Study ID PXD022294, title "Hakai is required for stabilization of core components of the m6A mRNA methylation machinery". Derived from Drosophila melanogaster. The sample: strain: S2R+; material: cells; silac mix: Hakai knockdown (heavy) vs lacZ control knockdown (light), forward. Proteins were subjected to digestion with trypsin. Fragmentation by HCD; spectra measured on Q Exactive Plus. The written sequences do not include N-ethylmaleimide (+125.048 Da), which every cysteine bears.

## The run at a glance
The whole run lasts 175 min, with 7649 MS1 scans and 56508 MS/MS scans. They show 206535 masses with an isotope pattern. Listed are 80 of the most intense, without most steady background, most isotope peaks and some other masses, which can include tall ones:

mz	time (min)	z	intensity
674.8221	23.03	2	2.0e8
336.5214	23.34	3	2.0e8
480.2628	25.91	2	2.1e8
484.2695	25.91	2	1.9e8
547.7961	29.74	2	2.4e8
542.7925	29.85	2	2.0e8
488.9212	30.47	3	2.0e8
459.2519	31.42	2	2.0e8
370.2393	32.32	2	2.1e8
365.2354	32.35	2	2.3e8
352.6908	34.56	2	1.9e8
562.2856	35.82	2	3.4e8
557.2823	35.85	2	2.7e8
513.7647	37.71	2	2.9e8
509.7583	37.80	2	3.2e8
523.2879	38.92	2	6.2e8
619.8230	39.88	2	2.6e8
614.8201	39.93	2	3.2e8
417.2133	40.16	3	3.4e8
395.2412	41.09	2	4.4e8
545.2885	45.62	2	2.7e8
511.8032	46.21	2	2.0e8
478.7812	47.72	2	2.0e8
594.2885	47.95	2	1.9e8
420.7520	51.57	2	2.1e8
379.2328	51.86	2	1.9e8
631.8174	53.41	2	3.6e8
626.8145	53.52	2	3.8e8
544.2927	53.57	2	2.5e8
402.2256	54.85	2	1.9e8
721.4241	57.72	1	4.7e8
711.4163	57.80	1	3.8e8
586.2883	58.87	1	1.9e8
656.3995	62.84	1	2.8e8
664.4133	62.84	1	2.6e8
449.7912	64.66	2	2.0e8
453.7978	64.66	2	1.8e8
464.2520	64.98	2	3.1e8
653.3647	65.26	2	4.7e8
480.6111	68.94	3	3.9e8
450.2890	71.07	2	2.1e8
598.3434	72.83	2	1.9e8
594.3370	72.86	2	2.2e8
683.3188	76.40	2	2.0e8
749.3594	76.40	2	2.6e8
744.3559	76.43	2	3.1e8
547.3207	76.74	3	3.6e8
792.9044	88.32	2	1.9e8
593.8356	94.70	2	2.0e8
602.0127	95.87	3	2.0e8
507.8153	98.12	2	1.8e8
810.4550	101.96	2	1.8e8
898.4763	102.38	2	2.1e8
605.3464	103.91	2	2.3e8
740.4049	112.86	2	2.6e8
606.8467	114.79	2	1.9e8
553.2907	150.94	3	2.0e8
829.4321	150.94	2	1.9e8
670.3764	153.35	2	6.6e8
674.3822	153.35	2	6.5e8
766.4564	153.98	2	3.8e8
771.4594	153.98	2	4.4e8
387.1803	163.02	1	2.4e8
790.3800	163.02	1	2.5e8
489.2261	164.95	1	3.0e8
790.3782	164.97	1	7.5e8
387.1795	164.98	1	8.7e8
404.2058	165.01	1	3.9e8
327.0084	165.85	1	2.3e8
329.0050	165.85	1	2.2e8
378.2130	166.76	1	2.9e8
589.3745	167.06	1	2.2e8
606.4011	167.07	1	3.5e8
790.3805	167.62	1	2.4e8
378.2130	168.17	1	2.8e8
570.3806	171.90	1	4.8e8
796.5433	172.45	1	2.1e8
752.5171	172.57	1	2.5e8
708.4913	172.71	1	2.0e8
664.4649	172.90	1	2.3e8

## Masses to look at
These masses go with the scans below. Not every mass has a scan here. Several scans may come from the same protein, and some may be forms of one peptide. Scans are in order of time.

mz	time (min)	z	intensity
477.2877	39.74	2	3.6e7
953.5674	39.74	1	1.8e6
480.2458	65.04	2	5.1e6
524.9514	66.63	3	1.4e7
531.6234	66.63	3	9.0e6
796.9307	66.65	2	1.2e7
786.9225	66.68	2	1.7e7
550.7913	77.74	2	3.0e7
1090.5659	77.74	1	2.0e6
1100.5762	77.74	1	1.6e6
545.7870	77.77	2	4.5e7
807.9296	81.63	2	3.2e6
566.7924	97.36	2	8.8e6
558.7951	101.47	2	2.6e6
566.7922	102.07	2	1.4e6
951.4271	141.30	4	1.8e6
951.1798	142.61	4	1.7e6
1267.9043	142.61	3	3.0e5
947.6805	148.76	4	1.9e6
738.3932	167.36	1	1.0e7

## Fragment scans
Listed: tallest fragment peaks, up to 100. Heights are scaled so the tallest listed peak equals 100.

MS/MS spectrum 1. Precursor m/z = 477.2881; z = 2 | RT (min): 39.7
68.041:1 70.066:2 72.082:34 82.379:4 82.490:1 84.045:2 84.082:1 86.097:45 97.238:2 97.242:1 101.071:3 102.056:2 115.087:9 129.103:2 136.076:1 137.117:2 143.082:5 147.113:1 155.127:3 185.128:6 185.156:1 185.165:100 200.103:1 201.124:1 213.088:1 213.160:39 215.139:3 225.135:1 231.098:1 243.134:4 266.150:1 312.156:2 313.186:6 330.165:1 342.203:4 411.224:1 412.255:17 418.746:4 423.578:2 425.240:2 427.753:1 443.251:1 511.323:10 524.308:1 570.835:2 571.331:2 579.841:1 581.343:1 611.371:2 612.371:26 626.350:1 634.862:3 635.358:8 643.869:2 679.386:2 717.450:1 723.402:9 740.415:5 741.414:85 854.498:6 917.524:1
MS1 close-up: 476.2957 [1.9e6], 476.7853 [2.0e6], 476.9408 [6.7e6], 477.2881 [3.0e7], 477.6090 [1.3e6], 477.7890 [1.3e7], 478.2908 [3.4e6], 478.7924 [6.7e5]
First choice: VIETVVQR(+10.01) (0.99)
Annotation: 185.128 (y1); 313.186 (y2); 412.255 (y3); 511.323 (y4); 612.371 (y5); 741.414 (y6); 854.498 (y7); 427.753 (y7++); 213.160 (b2); 342.203 (b3); 443.251 (b4); 723.402 (y6-H2O); 418.746 (y7-H2O++); 425.240 (b4-H2O); 524.308 (b5-H2O); 185.165 (a2); 201.124 (int TV); 213.088 (int ET-H2O); 215.139 (int IE-CO); 231.098 (int ET); 243.134 (int IE); 312.156 (int ETV-H2O); 330.165 (int ETV); 72.082 (immonium V); 84.045 (immonium E-H2O); 86.097 (immonium L/I); 101.071 (immonium Q); 102.056 (immonium E)

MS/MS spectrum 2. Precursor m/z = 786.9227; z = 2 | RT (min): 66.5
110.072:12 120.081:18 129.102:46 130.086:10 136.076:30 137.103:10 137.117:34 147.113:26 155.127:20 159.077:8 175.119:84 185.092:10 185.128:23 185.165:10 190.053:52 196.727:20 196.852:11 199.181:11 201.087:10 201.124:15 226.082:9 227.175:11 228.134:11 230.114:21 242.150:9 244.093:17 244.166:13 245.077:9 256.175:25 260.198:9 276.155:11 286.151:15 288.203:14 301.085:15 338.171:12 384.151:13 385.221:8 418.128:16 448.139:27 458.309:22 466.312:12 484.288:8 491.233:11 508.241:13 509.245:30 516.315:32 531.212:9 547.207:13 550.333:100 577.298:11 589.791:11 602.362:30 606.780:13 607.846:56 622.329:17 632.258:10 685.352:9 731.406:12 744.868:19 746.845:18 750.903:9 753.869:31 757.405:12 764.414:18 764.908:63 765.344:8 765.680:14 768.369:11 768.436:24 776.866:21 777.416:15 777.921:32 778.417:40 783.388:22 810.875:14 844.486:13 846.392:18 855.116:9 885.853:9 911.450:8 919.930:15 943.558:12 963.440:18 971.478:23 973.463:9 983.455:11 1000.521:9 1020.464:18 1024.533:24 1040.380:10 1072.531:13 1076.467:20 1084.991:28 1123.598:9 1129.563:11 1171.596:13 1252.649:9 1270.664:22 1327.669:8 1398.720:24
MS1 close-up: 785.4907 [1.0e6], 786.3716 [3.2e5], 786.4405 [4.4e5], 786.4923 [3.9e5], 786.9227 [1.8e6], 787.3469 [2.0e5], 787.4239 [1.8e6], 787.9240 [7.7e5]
First choice: TQEDRVIETVVQR (0.99)
Annotation: 175.119 (y1); 602.362 (y5); 731.406 (y6); 844.486 (y7); 943.558 (y8); 550.333 (y9++); 607.846 (y10++); 230.114 (b2); 971.478 (b8); 1072.531 (b9); 1171.596 (b10); 1270.664 (b11); 1398.720 (b12); 286.151 (y2-NH3); 385.221 (y3-NH3); 484.288 (y4-NH3); 577.298 (b10-H2O++); 1252.649 (b11-H2O); 777.921 (parent-H2O++); 778.417 (parent-H2O++ isotope)

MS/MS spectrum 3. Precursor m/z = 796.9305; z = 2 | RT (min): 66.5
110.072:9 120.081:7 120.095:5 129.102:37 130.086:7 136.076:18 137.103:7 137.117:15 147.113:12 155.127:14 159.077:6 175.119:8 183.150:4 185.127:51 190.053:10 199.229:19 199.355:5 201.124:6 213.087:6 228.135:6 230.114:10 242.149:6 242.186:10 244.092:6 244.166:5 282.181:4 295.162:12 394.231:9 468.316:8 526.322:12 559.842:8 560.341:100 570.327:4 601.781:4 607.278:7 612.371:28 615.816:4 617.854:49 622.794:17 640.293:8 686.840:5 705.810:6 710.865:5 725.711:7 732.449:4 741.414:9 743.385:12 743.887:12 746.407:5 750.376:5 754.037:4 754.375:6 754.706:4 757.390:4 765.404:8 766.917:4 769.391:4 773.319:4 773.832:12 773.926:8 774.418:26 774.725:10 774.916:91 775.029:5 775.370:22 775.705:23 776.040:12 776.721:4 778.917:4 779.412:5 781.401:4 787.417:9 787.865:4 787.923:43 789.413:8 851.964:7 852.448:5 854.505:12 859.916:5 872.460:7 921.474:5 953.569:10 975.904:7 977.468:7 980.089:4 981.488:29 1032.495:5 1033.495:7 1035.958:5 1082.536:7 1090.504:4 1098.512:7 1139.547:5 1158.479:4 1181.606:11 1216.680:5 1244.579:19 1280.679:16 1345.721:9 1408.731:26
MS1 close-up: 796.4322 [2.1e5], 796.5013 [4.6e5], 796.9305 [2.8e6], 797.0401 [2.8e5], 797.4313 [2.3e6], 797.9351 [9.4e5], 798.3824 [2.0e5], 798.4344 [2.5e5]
Against scan 2, the neutral mass is about 20.02 Da heavier. The peaks in common include that scan's b2. Moved by the same mass, divided by the ion's charge: that scan's y9++ to 560.341, y10++ to 617.854.
First choice: TQEDR(+10.01)VIETVVQR(+10.01) (0.99)
Annotation: 185.127 (y1); 612.371 (y5); 741.414 (y6); 854.505 (y7); 953.569 (y8); 560.341 (y9++); 617.854 (y10++); 746.407 (y12++); 230.114 (b2); 640.293 (b5); 852.448 (b7); 981.488 (b8); 1082.536 (b9); 1181.606 (b10); 1280.679 (b11); 1408.731 (b12); 213.087 (b2-NH3); 787.923 (parent-H2O++)

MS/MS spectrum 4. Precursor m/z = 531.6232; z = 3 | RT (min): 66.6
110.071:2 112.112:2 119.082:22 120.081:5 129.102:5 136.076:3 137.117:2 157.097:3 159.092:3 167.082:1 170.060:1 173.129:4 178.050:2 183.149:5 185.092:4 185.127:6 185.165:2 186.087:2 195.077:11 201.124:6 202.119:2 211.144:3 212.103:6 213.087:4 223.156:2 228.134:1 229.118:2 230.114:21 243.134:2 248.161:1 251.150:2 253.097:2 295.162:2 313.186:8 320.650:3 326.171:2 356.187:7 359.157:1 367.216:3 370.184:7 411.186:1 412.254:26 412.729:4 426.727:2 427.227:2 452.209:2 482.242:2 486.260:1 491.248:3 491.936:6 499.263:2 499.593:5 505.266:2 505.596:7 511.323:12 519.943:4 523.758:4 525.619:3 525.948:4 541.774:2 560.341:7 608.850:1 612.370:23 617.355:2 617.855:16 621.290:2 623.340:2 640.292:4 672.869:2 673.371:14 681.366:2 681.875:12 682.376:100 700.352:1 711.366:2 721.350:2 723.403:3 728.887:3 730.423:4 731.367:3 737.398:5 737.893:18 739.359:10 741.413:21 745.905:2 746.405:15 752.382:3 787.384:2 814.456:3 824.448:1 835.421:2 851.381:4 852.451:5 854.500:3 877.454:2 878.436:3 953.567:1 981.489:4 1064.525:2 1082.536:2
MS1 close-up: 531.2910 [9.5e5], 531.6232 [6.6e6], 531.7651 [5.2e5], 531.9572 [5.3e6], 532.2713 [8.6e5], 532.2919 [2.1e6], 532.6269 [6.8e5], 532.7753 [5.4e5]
Same neutral mass as scan 3, at another charge and at about the same time. Recurring here: scan 3's y1, y5, y6, y7, y8, y9++, y10++ and y12++.
First choice: TQEDR(+10.01)VIETVVQR(+10.01) (0.99)
Annotation: 185.127 (y1); 313.186 (y2); 157.097 (y2++); 412.254 (y3); 511.323 (y4); 612.370 (y5); 741.413 (y6); 854.500 (y7); 953.567 (y8); 560.341 (y9++); 617.855 (y10++); 682.376 (y11++); 746.405 (y12++); 230.114 (b2); 359.157 (b3); 640.292 (b5); 320.650 (b5++); 739.359 (b6); 370.184 (b6++); 852.451 (b7); 426.727 (b7++); 981.489 (b8); 491.248 (b8++); 1082.536 (b9); 541.774 (b9++); 723.403 (y6-H2O); 608.850 (y10-H2O++); 673.371 (y11-H2O++); 737.398 (y12-H2O++); 737.893 (y12-NH3++); 212.103 (b2-H2O); 213.087 (b2-NH3); 721.350 (b6-H2O); 835.421 (b7-NH3); 482.242 (b8-H2O++); 1064.525 (b9-H2O); 202.119 (a2); 711.366 (a6); 824.448 (a7); 525.619 (parent-H2O+++); 525.948 (parent-NH3+++); 173.129 (int TV-CO); 201.124 (int TV); 228.134 (int VQ); 243.134 (int IE); 411.186 (int EDR(+10.01)); 427.227 (b7++ isotope)

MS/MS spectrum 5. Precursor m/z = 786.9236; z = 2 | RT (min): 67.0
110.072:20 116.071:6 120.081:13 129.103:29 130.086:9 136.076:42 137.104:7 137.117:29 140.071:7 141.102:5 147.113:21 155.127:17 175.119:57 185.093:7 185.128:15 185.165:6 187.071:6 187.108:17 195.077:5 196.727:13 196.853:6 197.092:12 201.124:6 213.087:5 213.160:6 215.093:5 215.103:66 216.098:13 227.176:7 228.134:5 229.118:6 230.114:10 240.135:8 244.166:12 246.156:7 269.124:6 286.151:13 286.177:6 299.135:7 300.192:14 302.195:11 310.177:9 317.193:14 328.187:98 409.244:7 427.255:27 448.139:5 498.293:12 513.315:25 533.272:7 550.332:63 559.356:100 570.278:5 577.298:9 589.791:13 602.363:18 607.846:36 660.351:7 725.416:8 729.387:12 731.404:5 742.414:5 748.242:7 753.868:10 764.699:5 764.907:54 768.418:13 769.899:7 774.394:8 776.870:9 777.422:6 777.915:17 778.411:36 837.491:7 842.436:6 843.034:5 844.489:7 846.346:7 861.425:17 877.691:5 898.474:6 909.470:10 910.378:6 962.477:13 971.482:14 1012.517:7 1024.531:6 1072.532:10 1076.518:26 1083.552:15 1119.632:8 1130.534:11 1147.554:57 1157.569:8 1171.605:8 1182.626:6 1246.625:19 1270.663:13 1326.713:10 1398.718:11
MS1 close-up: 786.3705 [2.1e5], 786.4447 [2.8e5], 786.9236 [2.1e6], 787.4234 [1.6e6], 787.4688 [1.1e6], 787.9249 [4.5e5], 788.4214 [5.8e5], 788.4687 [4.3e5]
Same precursor as scan 2 and at about the same time. The peaks in common include scan 2's b11, b12, y1, y5, y6, y7, y9++ and y10++.
First choice: TQEDRVIETVVQR (0.99)
Annotation: 175.119 (y1); 602.363 (y5); 731.404 (y6); 844.489 (y7); 550.332 (y9++); 607.846 (y10++); 230.114 (b2); 842.436 (b7); 971.482 (b8); 1072.532 (b9); 1171.605 (b10); 1270.663 (b11); 1398.718 (b12); 286.151 (y2-NH3); 1326.713 (y11-NH3); 213.087 (b2-NH3); 577.298 (b10-H2O++); 777.915 (parent-H2O++); 778.411 (parent-NH3++); 300.192 (int TVV)

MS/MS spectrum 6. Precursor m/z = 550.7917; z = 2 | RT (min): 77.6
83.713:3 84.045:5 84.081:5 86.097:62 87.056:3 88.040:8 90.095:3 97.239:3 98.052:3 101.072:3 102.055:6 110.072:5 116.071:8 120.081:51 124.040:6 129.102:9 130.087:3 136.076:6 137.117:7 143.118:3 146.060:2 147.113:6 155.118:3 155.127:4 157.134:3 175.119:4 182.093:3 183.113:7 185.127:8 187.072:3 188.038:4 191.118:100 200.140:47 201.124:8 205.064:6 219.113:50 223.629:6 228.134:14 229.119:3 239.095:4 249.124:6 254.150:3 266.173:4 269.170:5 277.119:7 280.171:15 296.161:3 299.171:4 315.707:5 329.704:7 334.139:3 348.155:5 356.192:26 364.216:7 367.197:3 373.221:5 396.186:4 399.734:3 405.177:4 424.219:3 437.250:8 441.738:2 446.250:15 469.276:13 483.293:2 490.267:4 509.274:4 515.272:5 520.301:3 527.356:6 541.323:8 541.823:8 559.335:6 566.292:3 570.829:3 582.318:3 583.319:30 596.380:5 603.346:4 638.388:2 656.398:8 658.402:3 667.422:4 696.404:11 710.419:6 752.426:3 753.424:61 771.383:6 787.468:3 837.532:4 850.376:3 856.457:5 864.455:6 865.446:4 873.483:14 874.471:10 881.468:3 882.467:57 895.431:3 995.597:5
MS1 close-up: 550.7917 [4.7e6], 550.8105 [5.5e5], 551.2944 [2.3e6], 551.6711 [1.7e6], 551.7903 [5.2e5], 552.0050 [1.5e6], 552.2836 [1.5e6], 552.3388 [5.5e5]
First choice: AFEGLNLGNR(+10.01) (0.99)
Annotation: 185.127 (y1); 299.171 (y2); 356.192 (y3); 469.276 (y4); 583.319 (y5); 696.404 (y6); 753.424 (y7); 882.467 (y8); 441.738 (y8++); 515.272 (y9++); 219.113 (b2); 348.155 (b3); 405.177 (b4); 566.292 (y5-NH3); 864.455 (y8-H2O); 865.446 (y8-NH3); 191.118 (a2); 187.072 (int EG); 200.140 (int LN-CO); 228.134 (int LN); 249.124 (int FE-CO); 277.119 (int FE); 334.139 (int FEG); 84.045 (immonium E-H2O); 86.097 (immonium L/I); 87.056 (immonium N); 102.055 (immonium E); 120.081 (immonium F)

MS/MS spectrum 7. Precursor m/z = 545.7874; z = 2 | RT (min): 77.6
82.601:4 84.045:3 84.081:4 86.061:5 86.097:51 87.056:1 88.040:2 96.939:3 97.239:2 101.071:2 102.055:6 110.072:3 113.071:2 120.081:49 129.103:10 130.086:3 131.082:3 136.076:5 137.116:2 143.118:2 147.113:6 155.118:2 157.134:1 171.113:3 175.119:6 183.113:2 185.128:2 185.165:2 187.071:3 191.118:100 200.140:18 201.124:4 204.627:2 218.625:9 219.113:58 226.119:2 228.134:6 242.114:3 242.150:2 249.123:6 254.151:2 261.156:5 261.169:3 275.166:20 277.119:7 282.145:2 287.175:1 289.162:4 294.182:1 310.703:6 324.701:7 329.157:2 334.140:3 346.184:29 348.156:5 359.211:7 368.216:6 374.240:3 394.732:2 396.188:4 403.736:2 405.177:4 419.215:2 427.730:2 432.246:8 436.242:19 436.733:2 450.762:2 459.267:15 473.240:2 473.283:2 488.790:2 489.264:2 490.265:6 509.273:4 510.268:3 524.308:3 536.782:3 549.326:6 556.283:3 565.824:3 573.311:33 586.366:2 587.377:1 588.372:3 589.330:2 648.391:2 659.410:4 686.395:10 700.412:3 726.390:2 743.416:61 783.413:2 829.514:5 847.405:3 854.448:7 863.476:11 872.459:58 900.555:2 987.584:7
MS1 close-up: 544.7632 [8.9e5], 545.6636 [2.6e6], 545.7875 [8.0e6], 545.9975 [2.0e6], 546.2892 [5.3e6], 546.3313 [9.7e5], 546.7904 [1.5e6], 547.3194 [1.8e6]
Against scan 6, this peptide measures about 10.01 Da lighter. Recurring here: that scan's b2, b3 and b4. Moved by the same mass: scan 6's y1 to 175.119, y2 to 289.162, y3 to 346.184, y4 to 459.267, y5 to 573.311.
First choice: AFEGLNLGNR (0.99)
Annotation: 175.119 (y1); 289.162 (y2); 346.184 (y3); 459.267 (y4); 573.311 (y5); 686.395 (y6); 743.416 (y7); 872.459 (y8); 436.733 (y8++); 510.268 (y9++); 219.113 (b2); 348.156 (b3); 405.177 (b4); 329.157 (y3-NH3); 556.283 (y5-NH3); 726.390 (y7-NH3); 854.448 (y8-H2O); 427.730 (y8-H2O++); 191.118 (a2); 536.782 (parent-H2O++); 143.118 (int GL-CO); 171.113 (int GL); 187.071 (int EG); 200.140 (int LN-CO); 228.134 (int LN); 249.123 (int FE-CO); 277.119 (int FE); 334.140 (int FEG); 84.045 (immonium E-H2O); 86.097 (immonium L/I); 87.056 (immonium N); 102.055 (immonium E); 120.081 (immonium F)

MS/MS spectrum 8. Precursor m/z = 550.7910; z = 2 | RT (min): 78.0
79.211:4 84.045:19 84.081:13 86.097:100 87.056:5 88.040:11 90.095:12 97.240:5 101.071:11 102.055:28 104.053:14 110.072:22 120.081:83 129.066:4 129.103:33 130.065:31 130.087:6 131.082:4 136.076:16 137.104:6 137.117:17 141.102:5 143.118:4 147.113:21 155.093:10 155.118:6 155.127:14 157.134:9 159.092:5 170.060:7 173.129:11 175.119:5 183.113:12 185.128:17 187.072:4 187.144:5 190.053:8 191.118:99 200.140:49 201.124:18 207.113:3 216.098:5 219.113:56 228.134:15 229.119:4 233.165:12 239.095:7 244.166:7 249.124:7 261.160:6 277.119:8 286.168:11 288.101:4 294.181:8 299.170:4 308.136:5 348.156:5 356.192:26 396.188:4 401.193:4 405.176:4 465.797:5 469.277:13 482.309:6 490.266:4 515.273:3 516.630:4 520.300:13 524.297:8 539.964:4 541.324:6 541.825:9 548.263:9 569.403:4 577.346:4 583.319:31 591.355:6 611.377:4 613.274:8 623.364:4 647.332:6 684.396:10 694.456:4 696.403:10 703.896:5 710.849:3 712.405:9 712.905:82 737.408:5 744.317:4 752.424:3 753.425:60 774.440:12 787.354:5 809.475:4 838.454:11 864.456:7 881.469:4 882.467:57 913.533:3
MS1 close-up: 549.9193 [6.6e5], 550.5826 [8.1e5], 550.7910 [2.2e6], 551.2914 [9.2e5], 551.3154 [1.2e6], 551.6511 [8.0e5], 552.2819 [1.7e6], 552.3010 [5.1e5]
Same precursor as scan 6 and at about the same time. Shared peaks include that scan's y2, y3, y4, y5, y6, y7, y8 and y9++.
First choice: AFEGLNLGNR(+10.01) (0.99)
Annotation: 185.128 (y1); 299.170 (y2); 356.192 (y3); 469.277 (y4); 583.319 (y5); 696.403 (y6); 753.425 (y7); 882.467 (y8); 515.273 (y9++); 219.113 (b2); 348.156 (b3); 405.176 (b4); 864.456 (y8-H2O); 191.118 (a2); 187.072 (int EG); 200.140 (int LN-CO); 228.134 (int LN); 249.124 (int FE-CO); 277.119 (int FE); 84.045 (immonium E-H2O); 86.097 (immonium L/I); 87.056 (immonium N); 102.055 (immonium E); 120.081 (immonium F)

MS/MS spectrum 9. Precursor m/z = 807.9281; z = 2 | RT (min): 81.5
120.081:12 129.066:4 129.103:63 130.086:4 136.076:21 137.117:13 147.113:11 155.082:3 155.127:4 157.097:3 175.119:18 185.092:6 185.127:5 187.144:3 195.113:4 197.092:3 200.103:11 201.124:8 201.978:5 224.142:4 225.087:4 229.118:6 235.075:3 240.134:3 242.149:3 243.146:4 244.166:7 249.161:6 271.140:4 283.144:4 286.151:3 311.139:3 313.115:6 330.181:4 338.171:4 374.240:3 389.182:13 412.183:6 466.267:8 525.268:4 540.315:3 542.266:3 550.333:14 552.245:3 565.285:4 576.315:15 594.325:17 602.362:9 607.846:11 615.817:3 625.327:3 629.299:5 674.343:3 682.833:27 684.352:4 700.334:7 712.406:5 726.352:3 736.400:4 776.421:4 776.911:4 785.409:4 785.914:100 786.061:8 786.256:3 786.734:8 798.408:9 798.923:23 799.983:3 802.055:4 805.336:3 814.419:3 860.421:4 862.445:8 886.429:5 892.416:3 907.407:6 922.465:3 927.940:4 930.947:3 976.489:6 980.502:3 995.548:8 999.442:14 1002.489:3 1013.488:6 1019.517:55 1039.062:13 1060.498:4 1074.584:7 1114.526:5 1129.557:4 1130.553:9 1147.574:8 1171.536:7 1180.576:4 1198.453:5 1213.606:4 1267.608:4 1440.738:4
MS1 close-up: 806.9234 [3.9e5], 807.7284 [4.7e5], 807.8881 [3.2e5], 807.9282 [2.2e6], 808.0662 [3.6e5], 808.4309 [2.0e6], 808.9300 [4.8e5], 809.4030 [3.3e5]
First choice: (+42.01)-TQEDRVIETVVQR (0.40)
Annotation: 175.119 (y1); 602.362 (y5); 550.333 (y9++); 607.846 (y10++); 736.400 (y12++); 1013.488 (b8); 1213.606 (b10); 1440.738 (b12); 286.151 (y2-NH3); 798.923 (parent-H2O++)

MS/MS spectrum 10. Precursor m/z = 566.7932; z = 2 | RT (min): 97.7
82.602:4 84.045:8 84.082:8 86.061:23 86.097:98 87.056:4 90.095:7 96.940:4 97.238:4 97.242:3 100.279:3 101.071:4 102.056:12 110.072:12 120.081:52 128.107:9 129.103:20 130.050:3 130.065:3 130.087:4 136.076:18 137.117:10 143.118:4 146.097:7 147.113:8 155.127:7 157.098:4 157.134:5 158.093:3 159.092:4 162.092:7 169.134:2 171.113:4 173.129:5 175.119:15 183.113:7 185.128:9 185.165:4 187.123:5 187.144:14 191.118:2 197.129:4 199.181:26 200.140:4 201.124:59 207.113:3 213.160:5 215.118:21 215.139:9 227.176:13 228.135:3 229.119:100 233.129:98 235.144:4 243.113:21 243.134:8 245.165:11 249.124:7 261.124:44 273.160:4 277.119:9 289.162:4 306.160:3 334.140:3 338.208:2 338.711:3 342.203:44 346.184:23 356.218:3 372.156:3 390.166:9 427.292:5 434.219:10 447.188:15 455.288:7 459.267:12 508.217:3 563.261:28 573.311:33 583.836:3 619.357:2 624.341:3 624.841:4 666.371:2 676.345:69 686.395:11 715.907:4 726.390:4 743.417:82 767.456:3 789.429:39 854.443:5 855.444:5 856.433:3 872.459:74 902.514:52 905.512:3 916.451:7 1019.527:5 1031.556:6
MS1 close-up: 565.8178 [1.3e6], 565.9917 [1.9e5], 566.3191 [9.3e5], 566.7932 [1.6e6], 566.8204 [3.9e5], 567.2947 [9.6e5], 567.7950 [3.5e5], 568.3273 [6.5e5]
Compared with scan 7, this peptide measures about 42.01 Da heavier. Recurring here: that scan's y1, y2, y3, y4, y5, y6, y7 and y8. Shifted by that mass: scan 7's b2 to 261.124, b3 to 390.166, b4 to 447.188.
First choice: (+42.01)-AFEGLNLGNR (0.80)
Annotation: 175.119 (y1); 289.162 (y2); 346.184 (y3); 459.267 (y4); 573.311 (y5); 686.395 (y6); 743.417 (y7); 872.459 (y8); 1019.527 (y9); 261.124 (b2); 390.166 (b3); 447.188 (b4); 158.093 (y1-NH3); 726.390 (y7-NH3); 854.443 (y8-H2O); 243.113 (b2-H2O); 372.156 (b3-H2O); 86.061 (a1); 233.129 (a2); 143.118 (int GL-CO); 171.113 (int GL); 200.140 (int LN-CO); 228.135 (int LN); 249.124 (int FE-CO); 277.119 (int FE); 334.140 (int FEG); 84.045 (immonium E-H2O); 86.097 (immonium L/I); 87.056 (immonium N); 102.056 (immonium E); 120.081 (immonium F); 855.444 (y8-H2O isotope)

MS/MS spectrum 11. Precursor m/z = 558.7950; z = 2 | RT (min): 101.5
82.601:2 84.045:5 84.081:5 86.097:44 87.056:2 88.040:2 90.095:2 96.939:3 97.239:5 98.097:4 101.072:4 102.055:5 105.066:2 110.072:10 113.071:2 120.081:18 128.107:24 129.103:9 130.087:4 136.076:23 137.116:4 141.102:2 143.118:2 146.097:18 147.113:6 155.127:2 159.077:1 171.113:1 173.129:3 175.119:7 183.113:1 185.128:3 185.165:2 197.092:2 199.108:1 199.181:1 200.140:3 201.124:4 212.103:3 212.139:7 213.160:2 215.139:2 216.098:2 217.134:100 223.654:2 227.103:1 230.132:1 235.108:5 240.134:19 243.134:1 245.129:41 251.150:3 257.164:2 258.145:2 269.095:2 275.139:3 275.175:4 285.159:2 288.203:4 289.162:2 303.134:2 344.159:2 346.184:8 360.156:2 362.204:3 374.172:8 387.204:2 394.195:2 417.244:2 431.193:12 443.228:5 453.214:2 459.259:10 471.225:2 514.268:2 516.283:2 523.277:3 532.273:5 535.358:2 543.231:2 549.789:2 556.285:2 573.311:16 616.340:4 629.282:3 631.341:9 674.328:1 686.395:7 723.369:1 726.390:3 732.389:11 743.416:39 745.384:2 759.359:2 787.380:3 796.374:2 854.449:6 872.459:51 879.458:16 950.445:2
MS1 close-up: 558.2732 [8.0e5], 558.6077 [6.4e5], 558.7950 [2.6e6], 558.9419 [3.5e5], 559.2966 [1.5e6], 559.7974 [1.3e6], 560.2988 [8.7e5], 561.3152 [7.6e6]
Against scan 7, the neutral mass is about 26.02 Da heavier. Recurring here: scan 7's y1, y2, y3, y5, y6, y7 and y8. Moved by the same mass: that scan's b2 to 245.129, b3 to 374.172, b4 to 431.193.
First choice: (+26.02)-AFEGLNLGNR (0.75)
Annotation: 175.119 (y1); 289.162 (y2); 346.184 (y3); 573.311 (y5); 686.395 (y6); 743.416 (y7); 872.459 (y8); 245.129 (b2); 374.172 (b3); 431.193 (b4); 556.285 (y5-NH3); 726.390 (y7-NH3); 854.449 (y8-H2O); 217.134 (a2); 549.789 (parent-H2O++); 143.118 (int GL-CO); 171.113 (int GL); 84.045 (immonium E-H2O); 86.097 (immonium L/I); 87.056 (immonium N); 102.055 (immonium E); 120.081 (immonium F)

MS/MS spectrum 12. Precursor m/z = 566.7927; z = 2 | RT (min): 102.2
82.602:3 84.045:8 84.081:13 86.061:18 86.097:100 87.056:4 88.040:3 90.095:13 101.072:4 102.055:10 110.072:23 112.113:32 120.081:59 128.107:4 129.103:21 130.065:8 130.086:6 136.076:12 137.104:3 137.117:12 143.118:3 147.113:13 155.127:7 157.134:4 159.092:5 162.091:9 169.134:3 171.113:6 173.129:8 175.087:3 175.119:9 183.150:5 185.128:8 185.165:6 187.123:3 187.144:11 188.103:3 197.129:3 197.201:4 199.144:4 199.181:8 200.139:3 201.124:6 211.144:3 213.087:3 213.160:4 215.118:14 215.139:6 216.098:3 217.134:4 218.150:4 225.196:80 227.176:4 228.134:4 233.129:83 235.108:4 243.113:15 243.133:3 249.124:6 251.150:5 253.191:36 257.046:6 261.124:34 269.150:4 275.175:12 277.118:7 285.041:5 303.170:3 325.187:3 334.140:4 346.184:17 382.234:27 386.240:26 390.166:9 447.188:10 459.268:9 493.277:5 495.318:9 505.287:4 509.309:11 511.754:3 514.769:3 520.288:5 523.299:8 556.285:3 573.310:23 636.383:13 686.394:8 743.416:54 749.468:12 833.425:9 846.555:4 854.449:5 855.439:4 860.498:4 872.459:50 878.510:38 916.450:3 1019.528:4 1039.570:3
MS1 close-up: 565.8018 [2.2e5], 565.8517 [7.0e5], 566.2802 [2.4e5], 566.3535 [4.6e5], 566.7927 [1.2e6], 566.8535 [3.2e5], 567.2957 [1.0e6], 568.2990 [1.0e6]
Relative to scan 7, the neutral mass is about 42.01 Da heavier. The peaks in common include that scan's y1, y3, y4, y5, y6, y7 and y8. Shifted by that mass: scan 7's b2 to 261.124, b3 to 390.166, b4 to 447.188.
First choice: (+42.01)-AFEGLNLGNR (0.85)
Annotation: 175.119 (y1); 346.184 (y3); 459.268 (y4); 573.310 (y5); 686.394 (y6); 743.416 (y7); 872.459 (y8); 1019.528 (y9); 261.124 (b2); 390.166 (b3); 447.188 (b4); 556.285 (y5-NH3); 854.449 (y8-H2O); 855.439 (y8-NH3); 243.113 (b2-H2O); 86.061 (a1); 233.129 (a2); 143.118 (int GL-CO); 171.113 (int GL); 200.139 (int LN-CO); 228.134 (int LN); 249.124 (int FE-CO); 277.118 (int FE); 334.140 (int FEG); 84.045 (immonium E-H2O); 86.097 (immonium L/I); 87.056 (immonium N); 102.055 (immonium E); 120.081 (immonium F)

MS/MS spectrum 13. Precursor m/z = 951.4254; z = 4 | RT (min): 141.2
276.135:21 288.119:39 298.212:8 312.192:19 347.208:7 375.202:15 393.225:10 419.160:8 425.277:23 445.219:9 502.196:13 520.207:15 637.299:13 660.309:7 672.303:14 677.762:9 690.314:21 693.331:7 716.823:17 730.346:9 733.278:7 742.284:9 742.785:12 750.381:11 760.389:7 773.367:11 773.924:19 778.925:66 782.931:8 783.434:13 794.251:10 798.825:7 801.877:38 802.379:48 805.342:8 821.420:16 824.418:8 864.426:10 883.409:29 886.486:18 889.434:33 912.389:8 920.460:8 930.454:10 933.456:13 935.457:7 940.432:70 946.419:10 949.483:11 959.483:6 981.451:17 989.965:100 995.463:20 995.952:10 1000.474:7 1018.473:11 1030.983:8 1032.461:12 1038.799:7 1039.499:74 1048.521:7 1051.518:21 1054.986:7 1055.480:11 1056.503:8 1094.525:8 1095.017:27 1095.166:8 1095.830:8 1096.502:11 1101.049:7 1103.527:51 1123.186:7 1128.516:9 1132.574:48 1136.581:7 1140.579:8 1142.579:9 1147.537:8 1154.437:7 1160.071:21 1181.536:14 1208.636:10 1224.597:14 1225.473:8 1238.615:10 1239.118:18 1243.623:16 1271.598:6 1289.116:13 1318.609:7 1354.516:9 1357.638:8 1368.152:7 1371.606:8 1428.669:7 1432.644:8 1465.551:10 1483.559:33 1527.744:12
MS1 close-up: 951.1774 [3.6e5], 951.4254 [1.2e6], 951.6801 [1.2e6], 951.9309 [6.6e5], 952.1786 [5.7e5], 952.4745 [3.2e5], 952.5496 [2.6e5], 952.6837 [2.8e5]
First choice: TADMTGLDM(+15.99)DSAEELQVVNYGIGGHYEPHFDFAR selected as M+1 (0.99)
Annotation: 393.225 (y3); 889.434 (y7); 445.219 (y7++); 1018.473 (y8); 1181.536 (y9); 1318.609 (y10); 1432.644 (y12); 716.823 (y12++); 773.367 (y13++); 801.877 (y14++); 883.409 (y15++); 940.432 (y16++); 989.965 (y17++); 660.309 (y17+++); 1039.499 (y18++); 693.331 (y18+++); 1103.527 (y19++); 1160.071 (y20++); 1224.597 (y21++); 1289.116 (y22++); 1368.152 (y24++); 1128.516 (y30+++); 288.119 (b3); 419.160 (b4); 520.207 (b5); 690.314 (b7); 805.342 (b8); 1154.437 (b11); 1225.473 (b12); 1354.516 (b13); 1483.559 (b14); 1000.474 (y8-H2O); 981.451 (y17-NH3++); 1030.983 (y18-NH3++); 1094.525 (y19-H2O++); 1095.017 (y19-NH3++); 502.196 (b5-H2O); 672.303 (b7-H2O); 1465.551 (b14-H2O); 802.379 (y14++ isotope)

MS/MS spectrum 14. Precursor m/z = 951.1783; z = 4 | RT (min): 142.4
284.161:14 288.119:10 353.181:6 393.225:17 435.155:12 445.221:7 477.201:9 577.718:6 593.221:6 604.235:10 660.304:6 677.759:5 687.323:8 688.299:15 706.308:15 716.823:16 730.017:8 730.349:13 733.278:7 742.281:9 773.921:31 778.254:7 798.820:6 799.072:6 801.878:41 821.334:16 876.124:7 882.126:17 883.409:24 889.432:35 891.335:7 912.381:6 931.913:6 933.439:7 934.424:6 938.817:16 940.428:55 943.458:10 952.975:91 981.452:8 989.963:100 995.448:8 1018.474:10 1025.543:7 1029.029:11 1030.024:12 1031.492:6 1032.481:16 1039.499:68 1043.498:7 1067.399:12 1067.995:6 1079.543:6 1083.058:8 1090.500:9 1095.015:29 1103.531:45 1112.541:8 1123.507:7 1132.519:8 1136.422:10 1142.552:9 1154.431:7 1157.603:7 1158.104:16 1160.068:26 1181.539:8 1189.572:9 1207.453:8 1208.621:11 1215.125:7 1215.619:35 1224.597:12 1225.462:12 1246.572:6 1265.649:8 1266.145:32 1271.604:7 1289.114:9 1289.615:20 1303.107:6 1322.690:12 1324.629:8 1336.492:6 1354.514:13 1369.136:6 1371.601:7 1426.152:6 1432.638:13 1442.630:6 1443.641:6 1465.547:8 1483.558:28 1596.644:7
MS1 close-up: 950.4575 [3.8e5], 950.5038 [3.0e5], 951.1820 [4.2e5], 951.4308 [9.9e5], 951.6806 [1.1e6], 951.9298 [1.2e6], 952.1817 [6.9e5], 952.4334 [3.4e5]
First choice: TADM(+15.99)TGLDMDSAEELQVVNYGIGGHYEPHFDFAR (0.99)
Annotation: 393.225 (y3); 889.432 (y7); 445.221 (y7++); 1018.474 (y8); 1181.539 (y9); 1432.638 (y12); 716.823 (y12++); 801.878 (y14++); 883.409 (y15++); 940.428 (y16++); 989.963 (y17++); 1039.499 (y18++); 1103.531 (y19++); 1160.068 (y20++); 1224.597 (y21++); 1289.114 (y22++); 1324.629 (y23++); 288.119 (b3); 435.155 (b4); 593.221 (b6); 706.308 (b7); 821.334 (b8); 1067.399 (b10); 1154.431 (b11); 1225.462 (b12); 1354.514 (b13); 1483.558 (b14); 1596.644 (b15); 931.913 (y16-NH3++); 981.452 (y17-NH3++); 1095.015 (y19-NH3++); 1136.422 (b11-H2O); 1207.453 (b12-H2O); 1336.492 (b13-H2O); 1465.547 (b14-H2O); 1289.615 (y22++ isotope)

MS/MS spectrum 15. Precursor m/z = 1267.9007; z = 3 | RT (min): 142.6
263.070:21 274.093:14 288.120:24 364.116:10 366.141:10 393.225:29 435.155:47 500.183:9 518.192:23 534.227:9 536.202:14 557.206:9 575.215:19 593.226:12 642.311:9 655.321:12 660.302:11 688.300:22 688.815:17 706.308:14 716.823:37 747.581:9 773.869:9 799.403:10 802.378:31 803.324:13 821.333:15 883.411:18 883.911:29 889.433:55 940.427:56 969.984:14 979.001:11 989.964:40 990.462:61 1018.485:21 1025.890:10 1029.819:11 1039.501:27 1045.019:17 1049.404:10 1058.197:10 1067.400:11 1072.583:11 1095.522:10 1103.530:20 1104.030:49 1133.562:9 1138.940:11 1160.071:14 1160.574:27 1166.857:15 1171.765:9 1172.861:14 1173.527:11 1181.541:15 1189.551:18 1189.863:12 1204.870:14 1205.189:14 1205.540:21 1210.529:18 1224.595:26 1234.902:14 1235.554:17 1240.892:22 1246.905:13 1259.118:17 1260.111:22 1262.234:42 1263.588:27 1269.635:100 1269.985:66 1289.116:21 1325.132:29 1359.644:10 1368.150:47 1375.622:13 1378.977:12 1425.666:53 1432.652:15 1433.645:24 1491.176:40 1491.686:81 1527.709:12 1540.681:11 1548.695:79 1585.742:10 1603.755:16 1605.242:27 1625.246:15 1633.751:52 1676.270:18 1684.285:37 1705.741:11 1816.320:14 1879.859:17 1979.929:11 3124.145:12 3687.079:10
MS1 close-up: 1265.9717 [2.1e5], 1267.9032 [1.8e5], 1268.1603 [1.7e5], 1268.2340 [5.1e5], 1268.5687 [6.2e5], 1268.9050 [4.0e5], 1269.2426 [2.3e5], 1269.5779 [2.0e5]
The same neutral mass as scan 14, in a different charge state and at about the same time. The peaks in common include scan 14's y15++, y16++, y17++, y18++, y19++, y20++, y21++ and y22++.
First choice: TADM(+15.99)TGLDMDSAEELQVVNYGIGGHYEPHFDFAR (0.99)
Annotation: 393.225 (y3); 655.321 (y5); 889.433 (y7); 1018.485 (y8); 1181.541 (y9); 1375.622 (y11); 1432.652 (y12); 716.823 (y12++); 883.411 (y15++); 1879.859 (y16); 940.427 (y16++); 989.964 (y17++); 1039.501 (y18++); 1103.530 (y19++); 1160.071 (y20++); 1224.595 (y21++); 1289.116 (y22++); 1368.150 (y24++); 1425.666 (y25++); 1491.176 (y26++); 1548.695 (y27++); 1605.242 (y28++); 1633.751 (y29++); 1684.285 (y30++); 288.120 (b3); 435.155 (b4); 536.202 (b5); 593.226 (b6); 706.308 (b7); 821.333 (b8); 1067.400 (b10); 1527.709 (y13-H2O); 1359.644 (y24-NH3++); 1625.246 (y29-NH3++); 518.192 (b5-H2O); 575.215 (b6-H2O); 642.311 (b7-CH4SO); 803.324 (b8-H2O); 1049.404 (b10-H2O); 1262.234 (parent-NH3+++); 263.070 (int DM(+15.99)); 364.116 (int DM(+15.99)T); 883.911 (y15++ isotope); 990.462 (y17++ isotope); 1104.030 (y19++ isotope); 1160.574 (y20++ isotope); 1433.645 (y12 isotope); 1491.686 (y26++ isotope)

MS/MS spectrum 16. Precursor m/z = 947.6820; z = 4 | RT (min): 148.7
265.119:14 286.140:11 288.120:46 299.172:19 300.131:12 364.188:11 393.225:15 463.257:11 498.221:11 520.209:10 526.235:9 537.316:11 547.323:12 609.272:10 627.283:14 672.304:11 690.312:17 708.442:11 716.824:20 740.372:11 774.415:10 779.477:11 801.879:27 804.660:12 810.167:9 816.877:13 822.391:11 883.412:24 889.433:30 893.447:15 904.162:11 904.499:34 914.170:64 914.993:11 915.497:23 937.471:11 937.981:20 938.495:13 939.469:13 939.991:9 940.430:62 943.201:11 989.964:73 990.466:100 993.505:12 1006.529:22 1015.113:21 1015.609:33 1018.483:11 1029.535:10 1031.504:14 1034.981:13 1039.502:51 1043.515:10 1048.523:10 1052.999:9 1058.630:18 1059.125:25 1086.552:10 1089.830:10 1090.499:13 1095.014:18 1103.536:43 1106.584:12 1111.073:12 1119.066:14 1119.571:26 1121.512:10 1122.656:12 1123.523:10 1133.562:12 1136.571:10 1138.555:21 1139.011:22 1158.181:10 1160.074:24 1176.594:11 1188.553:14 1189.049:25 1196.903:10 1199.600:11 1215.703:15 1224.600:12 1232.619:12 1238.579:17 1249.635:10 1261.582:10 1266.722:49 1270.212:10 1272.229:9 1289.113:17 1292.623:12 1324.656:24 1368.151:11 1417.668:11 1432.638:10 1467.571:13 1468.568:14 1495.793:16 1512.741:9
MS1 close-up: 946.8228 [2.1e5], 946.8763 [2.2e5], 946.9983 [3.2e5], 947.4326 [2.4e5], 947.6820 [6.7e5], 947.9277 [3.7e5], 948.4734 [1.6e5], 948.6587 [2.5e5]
First choice: TADMTGLDMDSAEELQVVNYGIGGHYEPHFDFAR selected as M+2 (0.99)
Annotation: 393.225 (y3); 889.433 (y7); 1018.483 (y8); 1432.638 (y12); 716.824 (y12++); 801.879 (y14++); 883.412 (y15++); 940.430 (y16++); 627.283 (y16+++); 989.964 (y17++); 1039.502 (y18++); 1103.536 (y19++); 1160.074 (y20++); 1224.600 (y21++); 1289.113 (y22++); 1324.656 (y23++); 1368.151 (y24++); 904.162 (y32++++); 288.120 (b3); 520.209 (b5); 690.312 (b7); 1467.571 (b14); 1095.014 (y19-NH3++); 672.304 (b7-H2O); 286.140 (int GLD); 990.466 (y17++ isotope); 1468.568 (b14 isotope)

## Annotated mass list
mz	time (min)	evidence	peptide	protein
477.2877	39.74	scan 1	VIETVVQR(+10.01)	PH4alphaEFB
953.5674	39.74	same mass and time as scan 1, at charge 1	VIETVVQR(+10.01)	PH4alphaEFB
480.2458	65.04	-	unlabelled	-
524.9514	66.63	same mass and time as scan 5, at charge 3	TQEDRVIETVVQR	PH4alphaEFB
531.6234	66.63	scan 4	TQEDR(+10.01)VIETVVQR(+10.01)	PH4alphaEFB
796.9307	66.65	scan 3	TQEDR(+10.01)VIETVVQR(+10.01)	PH4alphaEFB
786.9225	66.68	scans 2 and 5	TQEDRVIETVVQR	PH4alphaEFB
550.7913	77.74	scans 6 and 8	AFEGLNLGNR(+10.01)	PH4alphaEFB
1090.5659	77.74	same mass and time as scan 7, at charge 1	AFEGLNLGNR	PH4alphaEFB
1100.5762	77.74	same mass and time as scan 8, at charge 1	AFEGLNLGNR(+10.01)	PH4alphaEFB
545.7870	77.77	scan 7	AFEGLNLGNR	PH4alphaEFB
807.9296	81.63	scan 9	(+42.01)-TQEDRVIETVVQR (only a guess)	PH4alphaEFB, if the peptide is right
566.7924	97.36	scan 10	(+42.01)-AFEGLNLGNR (uncertain)	PH4alphaEFB, if the peptide is right
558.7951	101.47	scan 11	(+26.02)-AFEGLNLGNR (uncertain)	PH4alphaEFB, if the peptide is right
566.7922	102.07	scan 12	(+42.01)-AFEGLNLGNR	PH4alphaEFB
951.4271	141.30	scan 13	TADMTGLDM(+15.99)DSAEELQVVNYGIGGHYEPHFDFAR selected as M+1	PH4alphaEFB
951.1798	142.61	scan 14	TADM(+15.99)TGLDMDSAEELQVVNYGIGGHYEPHFDFAR	PH4alphaEFB
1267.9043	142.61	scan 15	TADM(+15.99)TGLDMDSAEELQVVNYGIGGHYEPHFDFAR	PH4alphaEFB
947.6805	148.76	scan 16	TADMTGLDMDSAEELQVVNYGIGGHYEPHFDFAR selected as M+2	PH4alphaEFB
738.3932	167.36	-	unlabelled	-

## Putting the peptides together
- Scans 1, 2, 3, 4, 5, 6, 7, 8, 12, 13, 14, 15 and 16: 4 peptides of procollagen-proline 4-dioxygenase (PH4alphaEFB, Q9VA69). These scans cover residues 399-445 and 451-460 of its 550 residues. Scans 9, 10 and 11 may belong here too.